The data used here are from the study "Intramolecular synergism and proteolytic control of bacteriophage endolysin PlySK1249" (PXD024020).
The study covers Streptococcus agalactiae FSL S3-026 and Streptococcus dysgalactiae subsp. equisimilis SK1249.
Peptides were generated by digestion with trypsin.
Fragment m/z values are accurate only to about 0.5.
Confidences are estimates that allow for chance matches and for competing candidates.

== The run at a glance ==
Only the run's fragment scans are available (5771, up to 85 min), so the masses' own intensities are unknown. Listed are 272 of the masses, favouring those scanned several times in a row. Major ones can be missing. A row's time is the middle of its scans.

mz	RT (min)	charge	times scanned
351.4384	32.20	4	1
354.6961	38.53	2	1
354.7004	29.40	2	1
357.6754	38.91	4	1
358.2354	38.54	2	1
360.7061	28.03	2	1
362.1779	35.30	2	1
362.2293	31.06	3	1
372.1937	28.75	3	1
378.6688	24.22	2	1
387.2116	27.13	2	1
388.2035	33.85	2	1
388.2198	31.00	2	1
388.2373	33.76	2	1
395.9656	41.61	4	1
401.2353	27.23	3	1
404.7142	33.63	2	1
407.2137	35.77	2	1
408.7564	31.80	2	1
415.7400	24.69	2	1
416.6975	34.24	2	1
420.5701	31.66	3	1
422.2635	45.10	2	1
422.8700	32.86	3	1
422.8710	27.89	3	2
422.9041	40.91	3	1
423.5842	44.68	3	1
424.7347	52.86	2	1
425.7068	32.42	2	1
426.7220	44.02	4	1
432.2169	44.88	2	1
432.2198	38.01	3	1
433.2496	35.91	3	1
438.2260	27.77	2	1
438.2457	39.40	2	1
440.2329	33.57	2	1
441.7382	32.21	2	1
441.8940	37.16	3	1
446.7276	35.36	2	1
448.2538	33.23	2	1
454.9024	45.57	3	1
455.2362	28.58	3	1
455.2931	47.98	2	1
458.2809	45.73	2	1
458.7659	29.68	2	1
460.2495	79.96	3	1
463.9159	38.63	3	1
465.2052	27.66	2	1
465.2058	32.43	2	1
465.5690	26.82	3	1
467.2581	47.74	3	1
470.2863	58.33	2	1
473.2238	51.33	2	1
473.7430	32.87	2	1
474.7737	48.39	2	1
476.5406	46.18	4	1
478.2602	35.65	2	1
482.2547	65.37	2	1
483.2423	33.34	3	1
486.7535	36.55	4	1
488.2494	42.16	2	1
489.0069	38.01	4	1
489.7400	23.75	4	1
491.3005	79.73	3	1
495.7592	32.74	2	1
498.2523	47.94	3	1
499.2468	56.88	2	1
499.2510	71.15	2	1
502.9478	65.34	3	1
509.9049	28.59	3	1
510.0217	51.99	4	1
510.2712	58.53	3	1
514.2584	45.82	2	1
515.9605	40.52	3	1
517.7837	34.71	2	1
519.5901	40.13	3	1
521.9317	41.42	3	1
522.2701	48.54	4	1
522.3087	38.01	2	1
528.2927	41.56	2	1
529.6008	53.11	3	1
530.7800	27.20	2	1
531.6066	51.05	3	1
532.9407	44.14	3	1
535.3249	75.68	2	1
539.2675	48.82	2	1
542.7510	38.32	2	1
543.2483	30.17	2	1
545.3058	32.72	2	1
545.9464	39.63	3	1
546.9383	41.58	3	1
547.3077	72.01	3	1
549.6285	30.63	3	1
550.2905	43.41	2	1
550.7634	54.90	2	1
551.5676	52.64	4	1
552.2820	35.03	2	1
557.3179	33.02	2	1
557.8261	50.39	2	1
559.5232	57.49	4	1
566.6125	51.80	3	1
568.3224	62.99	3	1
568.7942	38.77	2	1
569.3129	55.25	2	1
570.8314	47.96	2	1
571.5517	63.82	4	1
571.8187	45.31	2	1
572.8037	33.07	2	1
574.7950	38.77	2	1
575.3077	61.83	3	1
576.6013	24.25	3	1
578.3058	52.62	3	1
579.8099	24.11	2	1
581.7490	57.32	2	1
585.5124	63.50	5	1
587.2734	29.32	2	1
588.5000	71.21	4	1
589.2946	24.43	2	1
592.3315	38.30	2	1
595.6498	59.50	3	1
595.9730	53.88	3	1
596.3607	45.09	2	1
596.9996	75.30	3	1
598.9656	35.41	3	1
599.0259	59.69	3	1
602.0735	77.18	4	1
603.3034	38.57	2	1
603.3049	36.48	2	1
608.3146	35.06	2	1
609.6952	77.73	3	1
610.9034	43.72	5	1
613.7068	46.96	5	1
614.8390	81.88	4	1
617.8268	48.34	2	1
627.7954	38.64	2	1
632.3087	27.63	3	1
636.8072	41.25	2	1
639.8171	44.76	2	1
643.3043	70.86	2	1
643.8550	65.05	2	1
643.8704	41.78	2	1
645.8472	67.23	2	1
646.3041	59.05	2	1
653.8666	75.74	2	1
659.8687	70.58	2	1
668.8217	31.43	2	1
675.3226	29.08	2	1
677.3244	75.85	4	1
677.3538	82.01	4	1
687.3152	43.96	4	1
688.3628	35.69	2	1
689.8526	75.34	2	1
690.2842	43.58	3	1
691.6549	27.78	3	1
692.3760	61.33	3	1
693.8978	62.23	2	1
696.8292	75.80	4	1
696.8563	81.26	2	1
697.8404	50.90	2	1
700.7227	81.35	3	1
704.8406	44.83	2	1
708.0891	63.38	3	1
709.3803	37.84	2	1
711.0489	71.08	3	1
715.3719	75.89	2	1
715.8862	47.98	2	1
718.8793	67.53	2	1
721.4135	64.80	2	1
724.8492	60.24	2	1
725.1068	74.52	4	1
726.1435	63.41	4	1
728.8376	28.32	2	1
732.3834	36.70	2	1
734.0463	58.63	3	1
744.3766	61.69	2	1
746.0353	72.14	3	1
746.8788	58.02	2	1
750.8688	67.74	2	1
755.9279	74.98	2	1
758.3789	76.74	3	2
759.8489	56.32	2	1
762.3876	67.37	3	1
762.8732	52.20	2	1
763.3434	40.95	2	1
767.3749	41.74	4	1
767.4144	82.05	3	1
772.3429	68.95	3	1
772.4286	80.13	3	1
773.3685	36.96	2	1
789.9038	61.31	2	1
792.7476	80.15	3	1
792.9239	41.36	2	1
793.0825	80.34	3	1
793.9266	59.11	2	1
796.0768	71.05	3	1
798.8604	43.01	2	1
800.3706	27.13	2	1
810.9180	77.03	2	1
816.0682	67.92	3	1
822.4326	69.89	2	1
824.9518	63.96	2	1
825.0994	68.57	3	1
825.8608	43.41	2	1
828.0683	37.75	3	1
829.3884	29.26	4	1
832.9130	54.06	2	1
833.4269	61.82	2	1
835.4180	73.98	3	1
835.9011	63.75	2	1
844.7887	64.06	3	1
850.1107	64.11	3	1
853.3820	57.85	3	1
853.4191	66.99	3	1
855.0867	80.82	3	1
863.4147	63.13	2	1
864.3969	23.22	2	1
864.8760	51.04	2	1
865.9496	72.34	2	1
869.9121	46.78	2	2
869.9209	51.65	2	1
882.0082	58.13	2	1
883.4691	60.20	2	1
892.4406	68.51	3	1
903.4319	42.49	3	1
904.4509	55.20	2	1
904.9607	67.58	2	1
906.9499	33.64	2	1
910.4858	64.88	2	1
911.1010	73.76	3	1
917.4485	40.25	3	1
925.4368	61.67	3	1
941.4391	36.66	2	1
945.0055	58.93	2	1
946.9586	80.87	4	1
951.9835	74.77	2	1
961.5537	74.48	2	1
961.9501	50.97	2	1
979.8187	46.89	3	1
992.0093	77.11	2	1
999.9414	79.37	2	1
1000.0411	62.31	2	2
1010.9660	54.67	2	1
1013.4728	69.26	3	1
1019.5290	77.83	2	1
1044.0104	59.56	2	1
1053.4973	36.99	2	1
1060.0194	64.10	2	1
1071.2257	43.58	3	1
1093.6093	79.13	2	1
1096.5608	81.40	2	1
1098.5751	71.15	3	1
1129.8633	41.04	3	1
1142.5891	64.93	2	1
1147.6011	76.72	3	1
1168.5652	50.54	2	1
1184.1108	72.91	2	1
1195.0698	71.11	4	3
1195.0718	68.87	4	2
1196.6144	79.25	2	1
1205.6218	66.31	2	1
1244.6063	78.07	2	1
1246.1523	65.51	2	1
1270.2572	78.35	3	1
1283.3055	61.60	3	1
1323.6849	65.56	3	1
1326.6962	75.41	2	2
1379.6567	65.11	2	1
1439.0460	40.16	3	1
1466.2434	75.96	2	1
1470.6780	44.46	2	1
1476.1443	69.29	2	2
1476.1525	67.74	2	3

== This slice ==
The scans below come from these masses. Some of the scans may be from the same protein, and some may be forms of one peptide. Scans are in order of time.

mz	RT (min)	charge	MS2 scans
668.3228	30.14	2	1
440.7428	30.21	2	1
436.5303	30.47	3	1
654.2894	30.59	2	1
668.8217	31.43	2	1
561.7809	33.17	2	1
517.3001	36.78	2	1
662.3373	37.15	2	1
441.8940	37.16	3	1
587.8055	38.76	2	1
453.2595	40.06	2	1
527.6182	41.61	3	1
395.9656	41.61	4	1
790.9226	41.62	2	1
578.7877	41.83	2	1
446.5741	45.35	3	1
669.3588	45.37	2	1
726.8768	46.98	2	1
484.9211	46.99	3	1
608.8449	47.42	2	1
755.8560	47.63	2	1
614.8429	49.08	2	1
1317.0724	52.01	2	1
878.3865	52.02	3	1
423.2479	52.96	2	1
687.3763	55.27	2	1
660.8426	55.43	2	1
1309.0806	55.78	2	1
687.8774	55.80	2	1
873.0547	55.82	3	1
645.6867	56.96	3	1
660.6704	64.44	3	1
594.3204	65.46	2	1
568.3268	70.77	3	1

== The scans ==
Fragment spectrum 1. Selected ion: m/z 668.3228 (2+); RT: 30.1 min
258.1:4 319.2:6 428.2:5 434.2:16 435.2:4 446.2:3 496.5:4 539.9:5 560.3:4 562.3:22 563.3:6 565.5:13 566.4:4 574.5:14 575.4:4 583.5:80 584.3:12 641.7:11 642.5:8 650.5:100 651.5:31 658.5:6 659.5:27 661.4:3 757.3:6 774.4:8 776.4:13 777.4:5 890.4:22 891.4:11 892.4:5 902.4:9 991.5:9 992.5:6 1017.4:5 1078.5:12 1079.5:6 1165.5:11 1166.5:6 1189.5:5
Putative peptide: GISSTNDVQDTAK 99%
Source protein: ABC transporter substrate-binding protein (NCTC8184_00580, A0AB38VJA4)
Explained peaks:
b3 258.1
y3 319.2
b5-H2O 428.2
y4 434.2
y4 13C 435.2
b5 446.2
y9^2 496.5
y10^2 539.9
b6 560.3
y5 562.3
y5 13C 563.3
y11^2 583.5
precursor-H2O^2 659.5
y6 661.4
b8-NH3 757.3
b8 774.4
y7 776.4
y7 13C 777.4
y8 890.4
y8 13C 891.4
b9 902.4
y9 991.5
y9 13C 992.5
b10 1017.4
y10 1078.5
y10 13C 1079.5
y11 1165.5
y11 13C 1166.5
b12 1189.5

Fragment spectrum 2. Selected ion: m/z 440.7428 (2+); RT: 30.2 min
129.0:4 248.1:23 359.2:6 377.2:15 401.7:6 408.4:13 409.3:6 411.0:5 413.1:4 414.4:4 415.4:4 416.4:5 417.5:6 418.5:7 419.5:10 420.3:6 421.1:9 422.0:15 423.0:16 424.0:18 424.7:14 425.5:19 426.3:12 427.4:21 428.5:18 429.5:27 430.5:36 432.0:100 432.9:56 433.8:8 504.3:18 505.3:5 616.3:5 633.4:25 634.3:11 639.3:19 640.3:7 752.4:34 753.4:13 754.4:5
Putative peptide: KIFDETK 95%
Source protein: Uncharacterized protein (QP229_09655, A0AAW6XTX1)
Explained peaks:
y1-H2O 129.0
y2 248.1
y3-H2O 359.2
y3 377.2
precursor-H2O^2 432.0
b4 504.3
b4 13C 505.3
b5-NH3 616.3
b5 633.4
b5 13C 634.3
y5 639.3
y5 13C 640.3
y6 752.4
y6 13C 753.4

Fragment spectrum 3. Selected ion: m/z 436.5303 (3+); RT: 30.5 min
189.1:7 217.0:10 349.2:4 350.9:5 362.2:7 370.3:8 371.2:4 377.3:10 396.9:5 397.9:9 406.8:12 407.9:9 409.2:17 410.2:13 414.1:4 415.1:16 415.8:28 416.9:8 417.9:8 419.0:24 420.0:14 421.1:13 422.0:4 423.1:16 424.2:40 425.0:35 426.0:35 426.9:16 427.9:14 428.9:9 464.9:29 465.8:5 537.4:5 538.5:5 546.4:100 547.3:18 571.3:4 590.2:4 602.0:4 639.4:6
Putative peptide: DTYNNYQPHR 99%
Source protein: Uncharacterized protein (NCTC9828_02205, A0AB74H7F6)
Explained peaks:
a2 189.1
b2 217.0
y5^2 350.9
b3-H2O 362.2
b6-H2O^2 377.3
y3 409.2
y7^2 464.9
y8^2 546.4
b5-H2O 590.2

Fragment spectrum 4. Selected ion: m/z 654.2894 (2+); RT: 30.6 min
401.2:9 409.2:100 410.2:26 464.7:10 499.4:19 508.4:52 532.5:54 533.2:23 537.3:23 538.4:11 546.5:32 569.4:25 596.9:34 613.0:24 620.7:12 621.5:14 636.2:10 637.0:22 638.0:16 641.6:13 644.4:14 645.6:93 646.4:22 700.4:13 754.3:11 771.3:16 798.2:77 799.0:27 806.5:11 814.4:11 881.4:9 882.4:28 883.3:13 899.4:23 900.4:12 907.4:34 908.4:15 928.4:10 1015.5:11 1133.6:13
The same neutral mass as scan 3, at another charge and at about the same time. Recurring here: scan 3's y3, y7^2 and y8^2.
Putative peptide: DTYNNYQPHR 99%
Source protein: Uncharacterized protein (NCTC9828_02205, A0AB74H7F6)
Explained peaks:
y3 409.2
y3 13C 410.2
y7^2 464.7
y4 537.3
y8^2 546.5
y9^2 596.9
precursor-H2O^2 645.6
y5 700.4
b6-NH3 754.3
b6 771.3
y6 814.4
b7-H2O 881.4
b7-NH3 882.4
b7-NH3 13C 883.3
b7 899.4
b7 13C 900.4
y7 928.4
b9 1133.6

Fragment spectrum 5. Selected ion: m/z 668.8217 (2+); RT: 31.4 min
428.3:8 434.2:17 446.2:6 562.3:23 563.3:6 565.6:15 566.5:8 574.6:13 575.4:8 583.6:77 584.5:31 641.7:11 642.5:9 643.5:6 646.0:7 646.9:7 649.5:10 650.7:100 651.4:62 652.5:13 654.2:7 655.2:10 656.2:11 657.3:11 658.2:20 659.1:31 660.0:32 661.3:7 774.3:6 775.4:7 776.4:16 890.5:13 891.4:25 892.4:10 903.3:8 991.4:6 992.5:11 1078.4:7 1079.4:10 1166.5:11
Against scan 1, the neutral mass is about 1.00 Da heavier. Recurring here: scan 1's b5, y4, y5, y6, y7 and y11^2.
Putative peptide: GISSTN[+0.9840]DVQDTAK 70% or GISSTNDVQDTAK at M+1 20%
Source protein: ABC transporter substrate-binding protein (NCTC8184_00580, A0AB38VJA4)
Explained peaks under the best match:
b5-H2O 428.3
y4 434.2
b5 446.2
y5 562.3
y5 13C 563.3
y11^2 583.6
b7-H2O 658.2
precursor-H2O^2 660.0
y6 661.3
b8 775.4
y7 776.4
y8 891.4
y8 13C 892.4
b9 903.3
y9 992.5
y10 1079.4
y11 1166.5

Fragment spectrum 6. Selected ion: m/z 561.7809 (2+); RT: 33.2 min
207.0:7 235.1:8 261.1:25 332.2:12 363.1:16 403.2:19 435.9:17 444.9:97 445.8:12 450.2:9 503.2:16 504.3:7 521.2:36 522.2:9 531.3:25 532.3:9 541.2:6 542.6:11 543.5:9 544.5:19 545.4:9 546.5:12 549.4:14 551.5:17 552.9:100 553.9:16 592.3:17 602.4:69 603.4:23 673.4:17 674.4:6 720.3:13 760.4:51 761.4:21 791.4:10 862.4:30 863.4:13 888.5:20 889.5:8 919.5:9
Putative peptide: SFQSAAQAAGGK 99%
Source protein: Uncharacterized protein (QP229_09655, A0AAW6XTX1)
Explained peaks:
a2 207.0
b2 235.1
y3 261.1
y4 332.2
b3 363.1
y5 403.2
y10^2 444.9
b4 450.2
b5-H2O 503.2
b5 521.2
b5 13C 522.2
y6 531.3
y6 13C 532.3
precursor-H2O^2 552.9
b6 592.3
y7 602.4
y7 13C 603.4
y8 673.4
y8 13C 674.4
b7 720.3
y9 760.4
y9 13C 761.4
b8 791.4
b9 862.4
b9 13C 863.4
y10 888.5
y10 13C 889.5
b10 919.5

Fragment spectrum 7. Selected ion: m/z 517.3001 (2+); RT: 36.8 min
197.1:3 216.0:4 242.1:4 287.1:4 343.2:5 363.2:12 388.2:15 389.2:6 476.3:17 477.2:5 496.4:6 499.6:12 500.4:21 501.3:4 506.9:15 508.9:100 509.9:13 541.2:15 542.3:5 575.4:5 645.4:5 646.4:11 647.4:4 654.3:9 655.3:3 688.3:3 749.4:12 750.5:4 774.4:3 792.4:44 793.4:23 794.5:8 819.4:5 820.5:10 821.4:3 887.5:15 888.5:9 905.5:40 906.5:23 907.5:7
Putative peptide: KIFQEAGIK 75%
Source protein: ABC transporter substrate-binding protein (NCTC8184_00580, A0AB38VJA4), if the peptide is right
Explained peaks:
y4 388.2
b3 389.2
y6 645.4
b5 646.4
b5 13C 647.4
y7 792.4
y7 13C 793.4
b8 887.5
y8 905.5
y8 13C 906.5

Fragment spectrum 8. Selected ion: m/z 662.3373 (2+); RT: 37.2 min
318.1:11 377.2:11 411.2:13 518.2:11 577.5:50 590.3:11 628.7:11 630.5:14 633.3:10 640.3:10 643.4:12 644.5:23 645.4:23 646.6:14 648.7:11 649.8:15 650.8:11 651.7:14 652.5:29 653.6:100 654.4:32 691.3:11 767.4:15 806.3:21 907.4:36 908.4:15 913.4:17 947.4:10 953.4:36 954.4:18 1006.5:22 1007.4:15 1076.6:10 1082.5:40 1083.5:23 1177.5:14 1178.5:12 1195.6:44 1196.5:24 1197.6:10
Putative peptide: KLEGEINEYTK 90%
Source protein: Uncharacterized protein (NCTC9828_02205, A0AB74H7F6)
Explained peaks:
y3 or b4-NH3 411.2
precursor-H2O^2 653.6
y5 654.4
y6 767.4
b8 913.4
y8 953.4
y8 13C 954.4
b9 1076.6
y9 1082.5
y9 13C 1083.5
b10 1177.5
y10 1195.6
y10 13C 1196.5

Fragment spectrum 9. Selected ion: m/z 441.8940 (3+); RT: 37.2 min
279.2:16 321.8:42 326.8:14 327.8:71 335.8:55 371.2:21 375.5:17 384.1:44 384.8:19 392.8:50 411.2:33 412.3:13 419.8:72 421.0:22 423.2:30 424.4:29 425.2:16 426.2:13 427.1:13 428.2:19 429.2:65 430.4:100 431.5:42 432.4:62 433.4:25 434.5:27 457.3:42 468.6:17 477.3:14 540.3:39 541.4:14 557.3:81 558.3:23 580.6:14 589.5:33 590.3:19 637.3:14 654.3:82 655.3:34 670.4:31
Putative peptide: KLEGEINEYTK 90%
Source protein: Uncharacterized protein (NCTC9828_02205, A0AB74H7F6)
Explained peaks:
b5^2 279.2
b6-H2O^2 326.8
y5^2 327.8
b6^2 335.8
b3 371.2
b7^2 392.8
y3 411.2
b4 428.2
b8^2 457.3
y8^2 477.3
y4 540.3
y4 13C 541.4
b5 557.3
b5 13C 558.3
b10^2 589.5
y5-NH3 637.3
y5 654.3
y5 13C 655.3
b6 670.4

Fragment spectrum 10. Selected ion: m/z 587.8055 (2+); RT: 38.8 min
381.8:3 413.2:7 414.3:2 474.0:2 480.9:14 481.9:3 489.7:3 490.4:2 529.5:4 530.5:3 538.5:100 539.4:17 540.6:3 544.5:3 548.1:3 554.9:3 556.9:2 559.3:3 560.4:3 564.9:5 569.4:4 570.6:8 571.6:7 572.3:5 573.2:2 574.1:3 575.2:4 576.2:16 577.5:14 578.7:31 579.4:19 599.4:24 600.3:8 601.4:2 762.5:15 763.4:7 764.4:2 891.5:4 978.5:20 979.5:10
Putative peptide: VPSEYPQNLK 90%
Source protein: ABC transporter substrate-binding protein (NCTC8184_00580, A0AB38VJA4)
Explained peaks:
y6^2 381.8
b4 413.2
b4 13C 414.3
y8-H2O^2 480.9
y9^2 538.5
b5 576.2
precursor-H2O^2 578.7
y5 599.4
y5 13C 600.3
y6 762.5
y6 13C 763.4
y7 891.5
y8 978.5
y8 13C 979.5

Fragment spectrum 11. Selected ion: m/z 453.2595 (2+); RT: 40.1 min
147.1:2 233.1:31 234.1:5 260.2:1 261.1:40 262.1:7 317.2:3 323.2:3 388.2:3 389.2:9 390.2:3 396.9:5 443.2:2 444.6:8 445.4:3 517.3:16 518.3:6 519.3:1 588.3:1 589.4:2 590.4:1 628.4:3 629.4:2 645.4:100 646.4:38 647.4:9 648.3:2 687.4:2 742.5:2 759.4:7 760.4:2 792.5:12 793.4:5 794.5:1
Putative peptide: IFQEAGIK 99%
Source protein: ABC transporter substrate-binding protein (NCTC8184_00580, A0AB38VJA4)
Explained peaks:
a2 233.1
y2 260.2
b2 261.1
y3 317.2
y6^2 323.2
y4 388.2
b3 389.2
b3 13C 390.2
y7^2 396.9
precursor-H2O^2 444.6
y5 517.3
b4 518.3
b4 13C 519.3
y6 645.4
b7 759.4
b7 13C 760.4
y7 792.5
y7 13C 793.4

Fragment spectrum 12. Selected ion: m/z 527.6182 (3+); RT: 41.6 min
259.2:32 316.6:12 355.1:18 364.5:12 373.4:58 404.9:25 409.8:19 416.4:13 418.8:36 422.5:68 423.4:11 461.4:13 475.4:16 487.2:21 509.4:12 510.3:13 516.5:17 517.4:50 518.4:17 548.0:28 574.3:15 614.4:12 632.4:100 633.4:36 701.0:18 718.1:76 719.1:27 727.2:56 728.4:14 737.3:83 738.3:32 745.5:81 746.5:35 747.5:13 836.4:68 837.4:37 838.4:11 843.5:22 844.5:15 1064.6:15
Putative peptide: SRQDSYVLDTLRK 99%
Source protein: Uncharacterized protein (NCTC9828_02205, A0AB74H7F6)
Explained peaks:
y4^2 259.2
b3-NH3 355.1
y6^2 373.4
b7-H2O^2 409.8
y3 416.4
b7^2 418.8
y7^2 422.5
b8^2 475.4
b4 487.2
y4 517.4
y4 13C 518.4
y9^2 548.0
b5 or b10-H2O^2 574.3
y5-H2O 614.4
y5 632.4
y5 13C 633.4
b12^2 718.1
b6 737.3
b6 13C 738.3
y6 745.5
y6 13C 746.5
b7 836.4
b7 13C 837.4
b9 1064.6

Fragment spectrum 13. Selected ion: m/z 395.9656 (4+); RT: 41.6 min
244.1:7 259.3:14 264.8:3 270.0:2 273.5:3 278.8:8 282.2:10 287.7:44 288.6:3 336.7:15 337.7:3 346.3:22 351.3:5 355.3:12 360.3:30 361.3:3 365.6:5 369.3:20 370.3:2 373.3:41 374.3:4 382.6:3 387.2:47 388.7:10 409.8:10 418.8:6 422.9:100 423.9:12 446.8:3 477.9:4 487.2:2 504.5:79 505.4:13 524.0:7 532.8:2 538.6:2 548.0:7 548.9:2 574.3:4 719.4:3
Same neutral mass as scan 12, at another charge and at about the same time. Shared peaks include scan 12's b4, b7^2, y4^2, y6^2, y7^2 and y9^2.
Putative peptide: SRQDSYVLDTLRK 99%
Source protein: Uncharacterized protein (NCTC9828_02205, A0AB74H7F6)
Explained peaks:
y4^2 259.3
y7^3 282.2
b5^2 287.7
y8^3 336.7
b3-NH3 355.3
b6-H2O^2 360.3
b6^2 369.3
y6^2 373.3
b7-H2O^2 409.8
b7^2 418.8
y7^2 422.9
b4 487.2
y8^2 504.5
b9^2 532.8
y9^2 548.0
b5 574.3

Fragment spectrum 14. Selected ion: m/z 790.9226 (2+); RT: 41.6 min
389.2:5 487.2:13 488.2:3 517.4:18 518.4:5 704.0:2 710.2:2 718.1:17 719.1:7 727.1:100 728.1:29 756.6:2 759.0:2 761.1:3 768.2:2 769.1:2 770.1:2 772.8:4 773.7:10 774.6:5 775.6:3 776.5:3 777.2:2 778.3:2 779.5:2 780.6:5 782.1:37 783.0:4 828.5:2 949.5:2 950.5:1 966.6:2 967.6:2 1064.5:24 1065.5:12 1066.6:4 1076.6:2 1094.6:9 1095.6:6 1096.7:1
Same neutral mass as scan 12, in a different charge state and at about the same time. The peaks in common include that scan's b4, b9, b12^2 and y4.
Putative peptide: SRQDSYVLDTLRK 90%
Source protein: Uncharacterized protein (NCTC9828_02205, A0AB74H7F6)
Explained peaks:
b4 487.2
b4 13C 488.2
y4 517.4
y4 13C 518.4
b12^2 718.1
precursor-H2O^2 782.1
b9 1064.5
b9 13C 1065.5
y9 1094.6
y9 13C 1095.6

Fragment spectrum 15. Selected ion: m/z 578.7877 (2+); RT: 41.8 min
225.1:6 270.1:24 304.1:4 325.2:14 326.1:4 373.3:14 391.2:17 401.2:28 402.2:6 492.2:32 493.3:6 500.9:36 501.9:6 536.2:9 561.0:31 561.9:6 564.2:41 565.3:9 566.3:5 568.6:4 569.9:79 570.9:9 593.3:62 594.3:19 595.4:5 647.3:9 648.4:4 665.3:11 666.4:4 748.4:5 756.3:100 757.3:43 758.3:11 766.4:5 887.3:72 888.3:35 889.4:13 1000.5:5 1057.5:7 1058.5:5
Putative peptide: VGIMYTTSER 99%
Source protein: ABC transporter substrate-binding protein (NCTC8184_00580, A0AB38VJA4)
Explained peaks:
b3 270.1
y2 304.1
a4 373.3
y3 391.2
b4 401.2
b4 13C 402.2
y4 492.2
y4 13C 493.3
y8^2 500.9
a5 536.2
b5 564.2
b5 13C 565.3
precursor-H2O^2 569.9
y5 593.3
y5 13C 594.3
b6-H2O 647.3
b6-H2O 13C 648.4
b6 665.3
b6 13C 666.4
b7-H2O 748.4
y6 756.3
y6 13C 757.3
b7 766.4
y7 887.3
y7 13C 888.3
y8 1000.5
y9 1057.5
y9 13C 1058.5

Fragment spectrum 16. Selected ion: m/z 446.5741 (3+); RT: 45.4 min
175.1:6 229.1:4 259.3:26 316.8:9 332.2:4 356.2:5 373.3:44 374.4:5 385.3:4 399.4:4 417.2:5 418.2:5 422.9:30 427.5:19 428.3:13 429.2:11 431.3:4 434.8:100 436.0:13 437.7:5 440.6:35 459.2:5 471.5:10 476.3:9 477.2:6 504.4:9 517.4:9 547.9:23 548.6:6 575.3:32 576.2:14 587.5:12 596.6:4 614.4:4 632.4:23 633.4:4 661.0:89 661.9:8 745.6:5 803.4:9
Compared with scan 12, the neutral mass is about 243.13 Da lighter. The peaks in common include scan 12's y4, y4^2, y5, y6, y6^2, y7^2 and y9^2.
Putative peptide: QDSYVLDTLRK 99%
Source protein: Uncharacterized protein (NCTC9828_02205, A0AB74H7F6)
Explained peaks:
y4^2 259.3
y5^2 316.8
y6^2 373.3
y7^2 422.9
precursor-H2O^3 440.6
b4-H2O 476.3
y8^2 504.4
y4 517.4
y9^2 547.9
b5-H2O 575.3
b5-H2O 13C 576.2
b10-H2O^2 587.5
y5-H2O 614.4
y5 632.4
y5 13C 633.4
y6 745.6
b7-H2O 803.4

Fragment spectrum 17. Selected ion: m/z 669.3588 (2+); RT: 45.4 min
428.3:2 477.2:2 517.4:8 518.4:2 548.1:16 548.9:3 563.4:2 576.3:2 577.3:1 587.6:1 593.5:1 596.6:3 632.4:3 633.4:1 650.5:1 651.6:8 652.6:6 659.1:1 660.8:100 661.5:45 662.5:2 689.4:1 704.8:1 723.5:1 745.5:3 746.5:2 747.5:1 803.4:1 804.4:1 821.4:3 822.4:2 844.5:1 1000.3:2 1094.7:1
The same neutral mass as scan 16, at another charge and at about the same time. Shared peaks include scan 16's y4, y5, y6 and y9^2.
Putative peptide: QDSYVLDTLRK 99%
Source protein: Uncharacterized protein (NCTC9828_02205, A0AB74H7F6)
Explained peaks:
y4 517.4
y4 13C 518.4
y9^2 548.1
y5 632.4
y5 13C 633.4
precursor-H2O^2 660.8
y6 745.5
y6 13C 746.5
b7 821.4
b7 13C 822.4

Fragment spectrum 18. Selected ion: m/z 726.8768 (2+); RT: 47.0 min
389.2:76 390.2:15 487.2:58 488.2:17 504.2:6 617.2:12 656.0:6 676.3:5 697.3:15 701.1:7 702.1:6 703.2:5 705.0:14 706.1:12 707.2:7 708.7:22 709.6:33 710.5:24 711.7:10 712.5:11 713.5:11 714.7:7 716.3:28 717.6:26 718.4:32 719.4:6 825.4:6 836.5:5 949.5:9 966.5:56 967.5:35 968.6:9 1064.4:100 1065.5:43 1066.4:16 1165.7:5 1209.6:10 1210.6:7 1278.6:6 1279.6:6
Against scan 14, this peptide measures about 128.09 Da lighter. The peaks in common include that scan's b4 and b9. Moved by the same mass: that scan's y4 to 389.2 (y3 here), y9 to 966.5 (y8 here).
Putative peptide: SRQDSYVLDTLR 99%
Source protein: Uncharacterized protein (NCTC9828_02205, A0AB74H7F6)
Explained peaks:
y3 389.2
y3 13C 390.2
b4 487.2
b4 13C 488.2
y4 504.2
y5 617.2
y6 716.3
precursor-H2O^2 717.6
b7 836.5
b8 949.5
y8 966.5
y8 13C 967.5
b9 1064.4
b9 13C 1065.5
b10 1165.7
y10 1209.6
y10 13C 1210.6
b11 1278.6
b11 13C 1279.6

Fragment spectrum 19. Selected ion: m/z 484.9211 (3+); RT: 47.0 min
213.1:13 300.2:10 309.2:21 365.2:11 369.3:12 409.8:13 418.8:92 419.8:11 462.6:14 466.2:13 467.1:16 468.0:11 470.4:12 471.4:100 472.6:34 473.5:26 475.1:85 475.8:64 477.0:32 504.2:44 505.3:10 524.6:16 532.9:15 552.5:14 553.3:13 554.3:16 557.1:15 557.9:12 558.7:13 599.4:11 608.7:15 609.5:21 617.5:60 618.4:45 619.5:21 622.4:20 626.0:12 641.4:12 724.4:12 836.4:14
The same neutral mass as scan 18, at another charge and at about the same time. Shared peaks include that scan's b7, y4 and y5.
Putative peptide: SRQDSYVLDTLR 90%
Source protein: Uncharacterized protein (NCTC9828_02205, A0AB74H7F6)
Explained peaks:
y5^2 309.2
b6^2 369.3
b7-H2O^2 409.8
b7^2 418.8
b8^2 or y8-H2O^2 475.1
y4 504.2
y4 13C 505.3
y5-H2O 599.4
y5 617.5
b7 836.4

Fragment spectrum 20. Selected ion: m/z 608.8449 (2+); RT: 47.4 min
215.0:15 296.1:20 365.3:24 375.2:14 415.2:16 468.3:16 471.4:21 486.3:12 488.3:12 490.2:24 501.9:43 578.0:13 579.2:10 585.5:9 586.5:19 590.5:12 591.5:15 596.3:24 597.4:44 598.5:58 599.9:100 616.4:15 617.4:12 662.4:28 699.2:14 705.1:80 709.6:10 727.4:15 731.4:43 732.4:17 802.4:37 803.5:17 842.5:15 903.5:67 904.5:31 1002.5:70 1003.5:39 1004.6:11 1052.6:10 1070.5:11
Putative peptide: ITVTAQIDEVK 99%
Source protein: Uncharacterized protein (QP229_09655, A0AAW6XTX1)
Explained peaks:
b2 215.0
b3-H2O 296.1
y3 375.2
b4 415.2
b5-H2O 468.3
b5 486.3
y4 490.2
y9^2 501.9
b6-H2O 596.3
precursor-H2O^2 599.9
b7 727.4
y6 731.4
y6 13C 732.4
y7 802.4
y7 13C 803.5
b8 842.5
y8 903.5
y8 13C 904.5
y9 1002.5
y9 13C 1003.5
b10-H2O 1052.6
b10 1070.5

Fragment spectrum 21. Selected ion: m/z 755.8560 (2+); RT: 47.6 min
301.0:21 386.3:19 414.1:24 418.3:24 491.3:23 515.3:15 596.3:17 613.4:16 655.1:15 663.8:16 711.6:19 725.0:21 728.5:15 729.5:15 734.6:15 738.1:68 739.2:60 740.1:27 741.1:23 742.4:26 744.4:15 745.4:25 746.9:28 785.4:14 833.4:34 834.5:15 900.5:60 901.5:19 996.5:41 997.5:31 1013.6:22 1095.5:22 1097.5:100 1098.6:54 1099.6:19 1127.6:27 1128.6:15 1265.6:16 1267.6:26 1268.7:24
Putative peptide: DQGLTYNDLSEAGK 90%
Source protein: Uncharacterized protein (QP229_09655, A0AAW6XTX1)
Explained peaks:
b3 301.0
a4 or y4-H2O 386.3
b4 414.1
y5 491.3
b5 515.3
precursor-H2O^2 746.9
y8 833.4
y8 13C 834.5
y9 996.5
y9 13C 997.5
y10 1097.5
y10 13C 1098.6
y12 1267.6
y12 13C 1268.7

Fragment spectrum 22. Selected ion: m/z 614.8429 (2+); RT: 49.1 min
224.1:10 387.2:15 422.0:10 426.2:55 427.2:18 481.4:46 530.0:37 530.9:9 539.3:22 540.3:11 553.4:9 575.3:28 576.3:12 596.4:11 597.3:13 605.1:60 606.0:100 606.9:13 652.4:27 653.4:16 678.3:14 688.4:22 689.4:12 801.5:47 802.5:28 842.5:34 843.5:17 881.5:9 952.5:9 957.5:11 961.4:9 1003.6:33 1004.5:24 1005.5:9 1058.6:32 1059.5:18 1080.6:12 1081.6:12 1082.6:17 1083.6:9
Putative peptide: AVTDPVSAELVK 70%
Source protein: ABC transporter substrate-binding protein (NCTC8184_00580, A0AB38VJA4), if the peptide is right
Explained peaks:
b4 387.2
y8^2 422.0
y10^2 530.0
precursor-H2O^2 606.0
b7-H2O 652.4
y8 842.5
y8 13C 843.5
y9 957.5
y10 1058.6
y10 13C 1059.5
b11 1082.6
b11 13C 1083.6

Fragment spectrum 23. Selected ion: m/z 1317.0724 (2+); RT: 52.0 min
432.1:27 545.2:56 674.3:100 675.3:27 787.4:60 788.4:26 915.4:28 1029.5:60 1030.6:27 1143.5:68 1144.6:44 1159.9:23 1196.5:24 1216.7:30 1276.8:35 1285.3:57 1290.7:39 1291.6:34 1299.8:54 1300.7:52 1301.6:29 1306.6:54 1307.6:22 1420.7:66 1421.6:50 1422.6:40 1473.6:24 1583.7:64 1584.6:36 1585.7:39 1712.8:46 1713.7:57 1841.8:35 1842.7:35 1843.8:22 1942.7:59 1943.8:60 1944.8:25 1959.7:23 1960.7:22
Putative peptide: SNNM[+15.9949]DLTEEYNYNNQIELQER 99%
Source protein: Uncharacterized protein (NCTC9828_02205, A0AB74H7F6)
Explained peaks:
y3 432.1
y4 545.2
y5 or b6-NH3 674.3
y6 787.4
y6 13C 788.4
y7 915.4
y8 1029.5
y8 13C 1030.6
y9 1143.5
y9 13C 1144.6
y18^2 1159.9
b10-NH3 1196.5
y19^2 1216.7
y10 1306.6
y10 13C 1307.6
y11 1420.7
y11 13C 1421.6
b12-NH3 1473.6
y12 1583.7
y12 13C 1584.6
y13 1712.8
y13 13C 1713.7
y14 1841.8
y14 13C 1842.7
y15 1942.7
y15 13C 1943.8
b16 1959.7
b16 13C 1960.7

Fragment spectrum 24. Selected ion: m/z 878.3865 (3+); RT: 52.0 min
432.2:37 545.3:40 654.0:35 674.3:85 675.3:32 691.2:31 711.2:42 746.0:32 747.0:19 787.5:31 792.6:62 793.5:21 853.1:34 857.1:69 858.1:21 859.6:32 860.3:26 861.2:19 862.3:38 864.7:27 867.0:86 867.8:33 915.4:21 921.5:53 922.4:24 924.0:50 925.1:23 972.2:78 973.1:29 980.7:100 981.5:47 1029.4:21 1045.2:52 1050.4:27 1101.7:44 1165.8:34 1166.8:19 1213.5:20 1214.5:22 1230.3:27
The same neutral mass as scan 23, in a different charge state and at about the same time. Recurring here: that scan's y3, y4, y6 and y7.
Putative peptide: SNNM[+15.9949]DLTEEYNYNNQIELQER 99%
Source protein: Uncharacterized protein (NCTC9828_02205, A0AB74H7F6)
Explained peaks:
y3 432.2
y4 545.3
y10^2 654.0
y5 674.3
y5 13C 675.3
b6 691.2
y11^2 711.2
b12^2 746.0
y6 787.5
y12^2 792.6
y13^2 857.1
y7 915.4
y14^2 921.5
b15^2 924.0
y15^2 972.2
b16^2 980.7
b17^2 1045.2
b9 1050.4
b18^2 1101.7
b19^2 1165.8
b10 1213.5
b20^2 1230.3

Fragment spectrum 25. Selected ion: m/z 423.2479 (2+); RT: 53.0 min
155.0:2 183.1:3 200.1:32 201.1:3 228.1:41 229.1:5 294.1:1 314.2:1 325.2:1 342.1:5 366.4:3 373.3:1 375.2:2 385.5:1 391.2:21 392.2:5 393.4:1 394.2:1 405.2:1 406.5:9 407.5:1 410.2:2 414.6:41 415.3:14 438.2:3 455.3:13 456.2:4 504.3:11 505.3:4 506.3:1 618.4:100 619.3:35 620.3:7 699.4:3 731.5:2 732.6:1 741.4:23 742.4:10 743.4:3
Putative peptide: NLNIPFK 99%
Source protein: Uncharacterized protein (NCTC9828_02205, A0AB74H7F6)
Explained peaks:
a2 200.1
b2 228.1
y2 294.1
b3-NH3 325.2
b3 342.1
y6^2 366.4
y3 391.2
y3 13C 392.2
precursor-H2O^2 414.6
b4-NH3 438.2
b4 455.3
b4 13C 456.2
y4 504.3
y4 13C 505.3
y5 618.4
y5 13C 619.3
b6 699.4
y6 731.5
y6 13C 732.6

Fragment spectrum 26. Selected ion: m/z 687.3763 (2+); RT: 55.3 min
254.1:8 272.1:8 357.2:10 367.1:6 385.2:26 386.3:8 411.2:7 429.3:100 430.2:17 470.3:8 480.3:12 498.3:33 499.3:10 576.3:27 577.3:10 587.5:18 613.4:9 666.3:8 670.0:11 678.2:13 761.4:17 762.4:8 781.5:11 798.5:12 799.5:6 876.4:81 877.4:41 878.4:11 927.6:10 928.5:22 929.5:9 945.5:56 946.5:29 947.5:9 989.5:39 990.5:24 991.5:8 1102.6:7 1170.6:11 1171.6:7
Putative peptide: ISALIDANFPQGK 99%
Source protein: Uncharacterized protein (NCTC9828_02205, A0AB74H7F6)
Explained peaks:
b3-H2O 254.1
b3 272.1
a4 357.2
b4-H2O 367.1
b4 385.2
b4 13C 386.3
y4-H2O 411.2
y4 429.3
y4 13C 430.2
a5 470.3
b5-H2O 480.3
b5 498.3
b5 13C 499.3
y5 576.3
y5 13C 577.3
y11^2 587.5
b6 613.4
b7-H2O 666.3
precursor-H2O^2 678.2
y7 761.4
y7 13C 762.4
b8-NH3 781.5
b8 798.5
b8 13C 799.5
y8 876.4
y8 13C 877.4
b9-NH3 928.5
b9-NH3 13C 929.5
b9 945.5
b9 13C 946.5
y9 989.5
y9 13C 990.5
y10 1102.6
b11 1170.6
b11 13C 1171.6

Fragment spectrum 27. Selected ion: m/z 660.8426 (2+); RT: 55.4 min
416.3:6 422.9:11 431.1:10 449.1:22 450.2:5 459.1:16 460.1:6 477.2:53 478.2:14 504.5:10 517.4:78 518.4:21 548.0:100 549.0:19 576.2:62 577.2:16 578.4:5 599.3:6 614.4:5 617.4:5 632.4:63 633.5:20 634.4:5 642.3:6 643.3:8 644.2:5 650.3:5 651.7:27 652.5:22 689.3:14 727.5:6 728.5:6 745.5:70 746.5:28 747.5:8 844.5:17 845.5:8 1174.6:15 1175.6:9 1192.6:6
Relative to scan 16, the neutral mass is about 17.03 Da lighter. Shared peaks include scan 16's y4, y5, y6, y7^2, y8^2 and y9^2.
Putative peptide: [-17.0265]-QDSYVLDTLRK 99%
Source protein: Uncharacterized protein (NCTC9828_02205, A0AB74H7F6)
Explained peaks:
y3 416.3
y7^2 422.9
a4 449.1
b4-H2O 459.1
b4 477.2
b4 13C 478.2
y8^2 504.5
y4 517.4
y4 13C 518.4
y9^2 548.0
b5 576.2
b5 13C 577.2
y5-H2O 614.4
y5 632.4
y5 13C 633.5
precursor-H2O^2 651.7
b6 689.3
y6-H2O 727.5
y6-NH3 728.5
y6 745.5
y6 13C 746.5
y7 844.5
y7 13C 845.5
b10 1174.6
b10 13C 1175.6
y10-NH3 1192.6

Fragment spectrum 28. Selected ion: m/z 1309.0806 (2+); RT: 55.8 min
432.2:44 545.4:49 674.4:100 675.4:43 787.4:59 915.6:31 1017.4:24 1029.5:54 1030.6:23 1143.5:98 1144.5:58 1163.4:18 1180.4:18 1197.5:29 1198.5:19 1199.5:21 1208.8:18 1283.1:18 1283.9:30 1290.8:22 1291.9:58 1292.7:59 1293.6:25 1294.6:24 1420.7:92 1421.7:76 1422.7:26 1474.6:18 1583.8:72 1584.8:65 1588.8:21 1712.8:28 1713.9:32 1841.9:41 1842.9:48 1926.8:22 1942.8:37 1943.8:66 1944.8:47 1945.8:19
Compared with scan 23, this peptide measures about 15.98 Da lighter. Recurring here: that scan's y7, y8, y9, y11, y12, y13, y14 and y15. Moved by the same mass, divided by the ion's charge: that scan's b16 to 1943.8, y19^2 to 1208.8.
Putative peptide: SNNMDLTEEYNYNNQIELQER 99%
Source protein: Uncharacterized protein (NCTC9828_02205, A0AB74H7F6)
Explained peaks:
y3 432.2
y4 545.4
y5 674.4
y6 787.4
y7 915.6
b9-NH3 1017.4
y8 1029.5
y8 13C 1030.6
y9 1143.5
y9 13C 1144.5
b10-NH3 1180.4
b10 1197.5
b10 13C 1198.5
y19-H2O^2 1199.5
y19^2 1208.8
y11 1420.7
y11 13C 1421.7
b12 1474.6
y12 1583.8
y12 13C 1584.8
b13 1588.8
y13 1712.8
y13 13C 1713.9
y14 1841.9
y14 13C 1842.9
b16-NH3 1926.8
y15 1942.8
b16 1943.8
b16 13C 1944.8

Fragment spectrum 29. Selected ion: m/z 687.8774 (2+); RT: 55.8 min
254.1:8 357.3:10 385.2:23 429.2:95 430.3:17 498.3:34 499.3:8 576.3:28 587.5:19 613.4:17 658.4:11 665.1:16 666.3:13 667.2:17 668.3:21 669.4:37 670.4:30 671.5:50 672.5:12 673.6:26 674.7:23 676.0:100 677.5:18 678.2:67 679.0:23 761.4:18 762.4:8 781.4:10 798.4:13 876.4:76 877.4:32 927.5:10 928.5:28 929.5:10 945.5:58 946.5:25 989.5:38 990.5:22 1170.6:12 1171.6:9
Putative peptide: ISALIDANFPQGK at M+1 99%
Source protein: Uncharacterized protein (NCTC9828_02205, A0AB74H7F6)
Explained peaks:
b3-H2O 254.1
a4 357.3
b4 385.2
y4 429.2
y4 13C 430.3
b5 498.3
b5 13C 499.3
y5 576.3
y11^2 587.5
b6 613.4
precursor-H2O^2 678.2
y7 761.4
y7 13C 762.4
b8-NH3 781.4
b8 798.4
y8 876.4
y8 13C 877.4
b9-H2O 927.5
b9-NH3 928.5
b9-NH3 13C 929.5
b9 945.5
b9 13C 946.5
y9 989.5
y9 13C 990.5
b11 1170.6
b11 13C 1171.6

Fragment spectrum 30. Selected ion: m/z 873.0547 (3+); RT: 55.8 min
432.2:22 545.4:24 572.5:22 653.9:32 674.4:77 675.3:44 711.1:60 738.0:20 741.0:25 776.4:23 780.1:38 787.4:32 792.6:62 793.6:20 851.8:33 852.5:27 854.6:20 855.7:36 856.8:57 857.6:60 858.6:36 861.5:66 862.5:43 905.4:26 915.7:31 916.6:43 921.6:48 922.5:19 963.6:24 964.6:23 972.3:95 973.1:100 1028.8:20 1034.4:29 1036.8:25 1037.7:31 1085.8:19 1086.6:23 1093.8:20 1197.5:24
The same neutral mass as scan 28, in a different charge state and at about the same time. The peaks in common include scan 28's b10, y3, y4, y5 and y6.
Putative peptide: SNNMDLTEEYNYNNQIELQER 99%
Source protein: Uncharacterized protein (NCTC9828_02205, A0AB74H7F6)
Explained peaks:
y3 432.2
y4 545.4
y9^2 572.5
y10^2 653.9
y5 674.4
y11^2 711.1
b12^2 738.0
b7 776.4
y6 787.4
y12^2 792.6
b14^2 851.8
y13^2 856.8
b8 905.4
b15^2 or y7 915.7
y14^2 921.6
b16-H2O^2 or y15-NH3^2 963.6
y15^2 or b16^2 972.3
y16^2 1028.8
b9 1034.4
b17^2 1036.8
y17^2 1085.8
b18^2 1093.8
b10 1197.5

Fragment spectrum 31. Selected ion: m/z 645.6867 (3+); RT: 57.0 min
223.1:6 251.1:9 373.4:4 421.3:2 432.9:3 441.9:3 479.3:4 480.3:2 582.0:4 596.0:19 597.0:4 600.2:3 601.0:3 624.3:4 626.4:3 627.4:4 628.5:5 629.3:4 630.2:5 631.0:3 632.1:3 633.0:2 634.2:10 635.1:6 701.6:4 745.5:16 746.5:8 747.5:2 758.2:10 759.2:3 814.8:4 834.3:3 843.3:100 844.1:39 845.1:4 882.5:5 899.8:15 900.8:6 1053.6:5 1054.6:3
Putative peptide: HIGILQYVEHPSLTATR 90%
Source protein: ABC transporter substrate-binding protein (NCTC8184_00580, A0AB38VJA4)
Explained peaks:
a2 223.1
b2 251.1
y7^2 373.4
b4 421.3
y8^2 441.9
b10^2 596.0
y12^2 701.6
y7 745.5
y7 13C 746.5
y13^2 758.2
y15^2 843.3
y8 882.5
y16^2 899.8
b9 1053.6
b9 13C 1054.6

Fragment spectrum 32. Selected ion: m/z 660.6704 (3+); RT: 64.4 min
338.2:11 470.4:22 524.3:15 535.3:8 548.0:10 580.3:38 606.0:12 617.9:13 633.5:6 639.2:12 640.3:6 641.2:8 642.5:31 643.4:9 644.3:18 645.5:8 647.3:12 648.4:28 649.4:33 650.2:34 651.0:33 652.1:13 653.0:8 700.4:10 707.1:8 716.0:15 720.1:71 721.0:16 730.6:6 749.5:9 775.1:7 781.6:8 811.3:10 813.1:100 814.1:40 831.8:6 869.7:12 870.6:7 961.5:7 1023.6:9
Putative peptide: ELIWDLDGVKYDEGISK 99%
Source protein: Uncharacterized protein (NCTC9828_02205, A0AB74H7F6)
Explained peaks:
b3-H2O 338.2
y8^2 470.4
b4-H2O 524.3
y15^3 580.3
y11^2 606.0
y16^3 617.9
b5-H2O 639.2
b5-H2O 13C 640.3
y6 648.4
y13^2 720.1
y7 811.3
y14^2 813.1
y15^2 869.7
b9-H2O 1023.6

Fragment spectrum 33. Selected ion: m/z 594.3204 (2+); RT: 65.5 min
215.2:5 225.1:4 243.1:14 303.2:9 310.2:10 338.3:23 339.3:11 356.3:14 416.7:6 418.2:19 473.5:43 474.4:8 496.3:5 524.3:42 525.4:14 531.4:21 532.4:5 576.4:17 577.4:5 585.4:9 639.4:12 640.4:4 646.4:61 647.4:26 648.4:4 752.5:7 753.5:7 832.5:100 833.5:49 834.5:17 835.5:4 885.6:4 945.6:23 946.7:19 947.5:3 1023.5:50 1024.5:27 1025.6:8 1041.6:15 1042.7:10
Putative peptide: ELIWDLDGVK 99%
Source protein: Uncharacterized protein (NCTC9828_02205, A0AB74H7F6)
Explained peaks:
a2 215.2
b2-H2O 225.1
b2 243.1
y3 303.2
b3-H2O 338.3
b3 356.3
y7^2 416.7
y4 418.2
y8^2 473.5
b4-H2O 524.3
b4-H2O 13C 525.4
y5 531.4
y5 13C 532.4
precursor-H2O^2 585.4
b5-H2O 639.4
b5-H2O 13C 640.4
y6 646.4
y6 13C 647.4
b6-H2O 752.5
y7 832.5
y7 13C 833.5
b7 885.6
y8 945.6
b9-H2O 1023.5
b9-H2O 13C 1024.5
b9 or y9-NH3 1041.6

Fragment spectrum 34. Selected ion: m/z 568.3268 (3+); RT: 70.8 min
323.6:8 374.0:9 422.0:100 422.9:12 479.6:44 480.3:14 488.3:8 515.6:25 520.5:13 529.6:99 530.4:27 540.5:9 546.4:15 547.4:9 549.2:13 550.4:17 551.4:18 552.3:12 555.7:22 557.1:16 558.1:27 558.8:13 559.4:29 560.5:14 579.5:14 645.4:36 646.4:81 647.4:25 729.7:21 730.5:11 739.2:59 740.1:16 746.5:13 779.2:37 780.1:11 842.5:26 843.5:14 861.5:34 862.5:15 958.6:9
Putative peptide: ILFTAVTDPVSAELVK 99%
Source protein: ABC transporter substrate-binding protein (NCTC8184_00580, A0AB38VJA4)
Explained peaks:
y8^2 422.0
y9^2 479.6
y4 488.3
b10-H2O^2 520.5
b10^2 529.6
b5 546.4
y5 559.4
y5 13C 560.5
y11^2 579.5
b6 645.4
y6 646.4
y6 13C 647.4
b14^2 729.7
y14^2 739.2
b7 746.5
b15^2 779.2
y8 842.5
b8 861.5
b8 13C 862.5
b9 958.6

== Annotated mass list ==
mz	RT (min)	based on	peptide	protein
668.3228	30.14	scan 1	GISSTNDVQDTAK	ABC transporter substrate-binding protein (A0AB38VJA4)
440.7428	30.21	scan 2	KIFDETK	Uncharacterized protein (A0AAW6XTX1)
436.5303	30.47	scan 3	DTYNNYQPHR	Uncharacterized protein (A0AB74H7F6)
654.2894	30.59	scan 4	DTYNNYQPHR	Uncharacterized protein (A0AB74H7F6)
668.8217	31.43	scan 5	GISSTN[+0.9840]DVQDTAK (uncertain)	ABC transporter substrate-binding protein (A0AB38VJA4)
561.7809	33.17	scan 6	SFQSAAQAAGGK	Uncharacterized protein (A0AAW6XTX1)
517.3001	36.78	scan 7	KIFQEAGIK (uncertain)	ABC transporter substrate-binding protein (A0AB38VJA4), if the peptide is right
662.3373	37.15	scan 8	KLEGEINEYTK	Uncharacterized protein (A0AB74H7F6)
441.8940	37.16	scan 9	KLEGEINEYTK	Uncharacterized protein (A0AB74H7F6)
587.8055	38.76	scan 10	VPSEYPQNLK	ABC transporter substrate-binding protein (A0AB38VJA4)
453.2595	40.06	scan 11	IFQEAGIK	ABC transporter substrate-binding protein (A0AB38VJA4)
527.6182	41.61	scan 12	SRQDSYVLDTLRK	Uncharacterized protein (A0AB74H7F6)
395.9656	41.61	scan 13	SRQDSYVLDTLRK	Uncharacterized protein (A0AB74H7F6)
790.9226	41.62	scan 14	SRQDSYVLDTLRK	Uncharacterized protein (A0AB74H7F6)
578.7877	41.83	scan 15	VGIMYTTSER	ABC transporter substrate-binding protein (A0AB38VJA4)
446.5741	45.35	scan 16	QDSYVLDTLRK	Uncharacterized protein (A0AB74H7F6)
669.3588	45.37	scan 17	QDSYVLDTLRK	Uncharacterized protein (A0AB74H7F6)
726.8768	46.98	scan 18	SRQDSYVLDTLR	Uncharacterized protein (A0AB74H7F6)
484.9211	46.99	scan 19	SRQDSYVLDTLR	Uncharacterized protein (A0AB74H7F6)
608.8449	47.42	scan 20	ITVTAQIDEVK	Uncharacterized protein (A0AAW6XTX1)
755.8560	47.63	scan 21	DQGLTYNDLSEAGK	Uncharacterized protein (A0AAW6XTX1)
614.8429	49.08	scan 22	AVTDPVSAELVK (uncertain)	ABC transporter substrate-binding protein (A0AB38VJA4), if the peptide is right
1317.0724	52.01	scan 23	SNNM[+15.9949]DLTEEYNYNNQIELQER	Uncharacterized protein (A0AB74H7F6)
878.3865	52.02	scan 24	SNNM[+15.9949]DLTEEYNYNNQIELQER	Uncharacterized protein (A0AB74H7F6)
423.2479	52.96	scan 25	NLNIPFK	Uncharacterized protein (A0AB74H7F6)
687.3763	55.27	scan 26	ISALIDANFPQGK	Uncharacterized protein (A0AB74H7F6)
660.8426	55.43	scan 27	[-17.0265]-QDSYVLDTLRK	Uncharacterized protein (A0AB74H7F6)
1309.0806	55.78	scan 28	SNNMDLTEEYNYNNQIELQER	Uncharacterized protein (A0AB74H7F6)
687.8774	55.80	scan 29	ISALIDANFPQGK at M+1	Uncharacterized protein (A0AB74H7F6)
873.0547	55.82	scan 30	SNNMDLTEEYNYNNQIELQER	Uncharacterized protein (A0AB74H7F6)
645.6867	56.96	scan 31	HIGILQYVEHPSLTATR	ABC transporter substrate-binding protein (A0AB38VJA4)
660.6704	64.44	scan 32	ELIWDLDGVKYDEGISK	Uncharacterized protein (A0AB74H7F6)
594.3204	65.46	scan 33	ELIWDLDGVK	Uncharacterized protein (A0AB74H7F6)
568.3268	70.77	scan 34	ILFTAVTDPVSAELVK	ABC transporter substrate-binding protein (A0AB38VJA4)

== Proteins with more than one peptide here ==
- Scans 1, 5, 10, 11, 15, 31 and 34: 6 peptides of ABC transporter substrate-binding protein (NCTC8184_00580, A0AB38VJA4). These scans cover residues 41-57, 123-138, 173-182, 194-201, 206-218 and 296-305 of its 327 residues. Scans 7 and 22 may belong here too.
- Scans 2, 6, 20 and 21: 4 peptides of Uncharacterized protein (QP229_09655, A0AAW6XTX1). These scans cover residues 84-94, 113-133 and 146-157 of its 228 residues.
- Scans 3, 4, 8, 9, 12, 13, 14, 16, 17, 18, 19, 23, 24, 25, 26, 27, 28, 29, 30, 32 and 33: 10 peptides of Uncharacterized protein (NCTC9828_02205, A0AB74H7F6). These scans cover residues 38-68, 71-77, 88-100, 119-131, 141-157 and 163-173 of its 179 residues.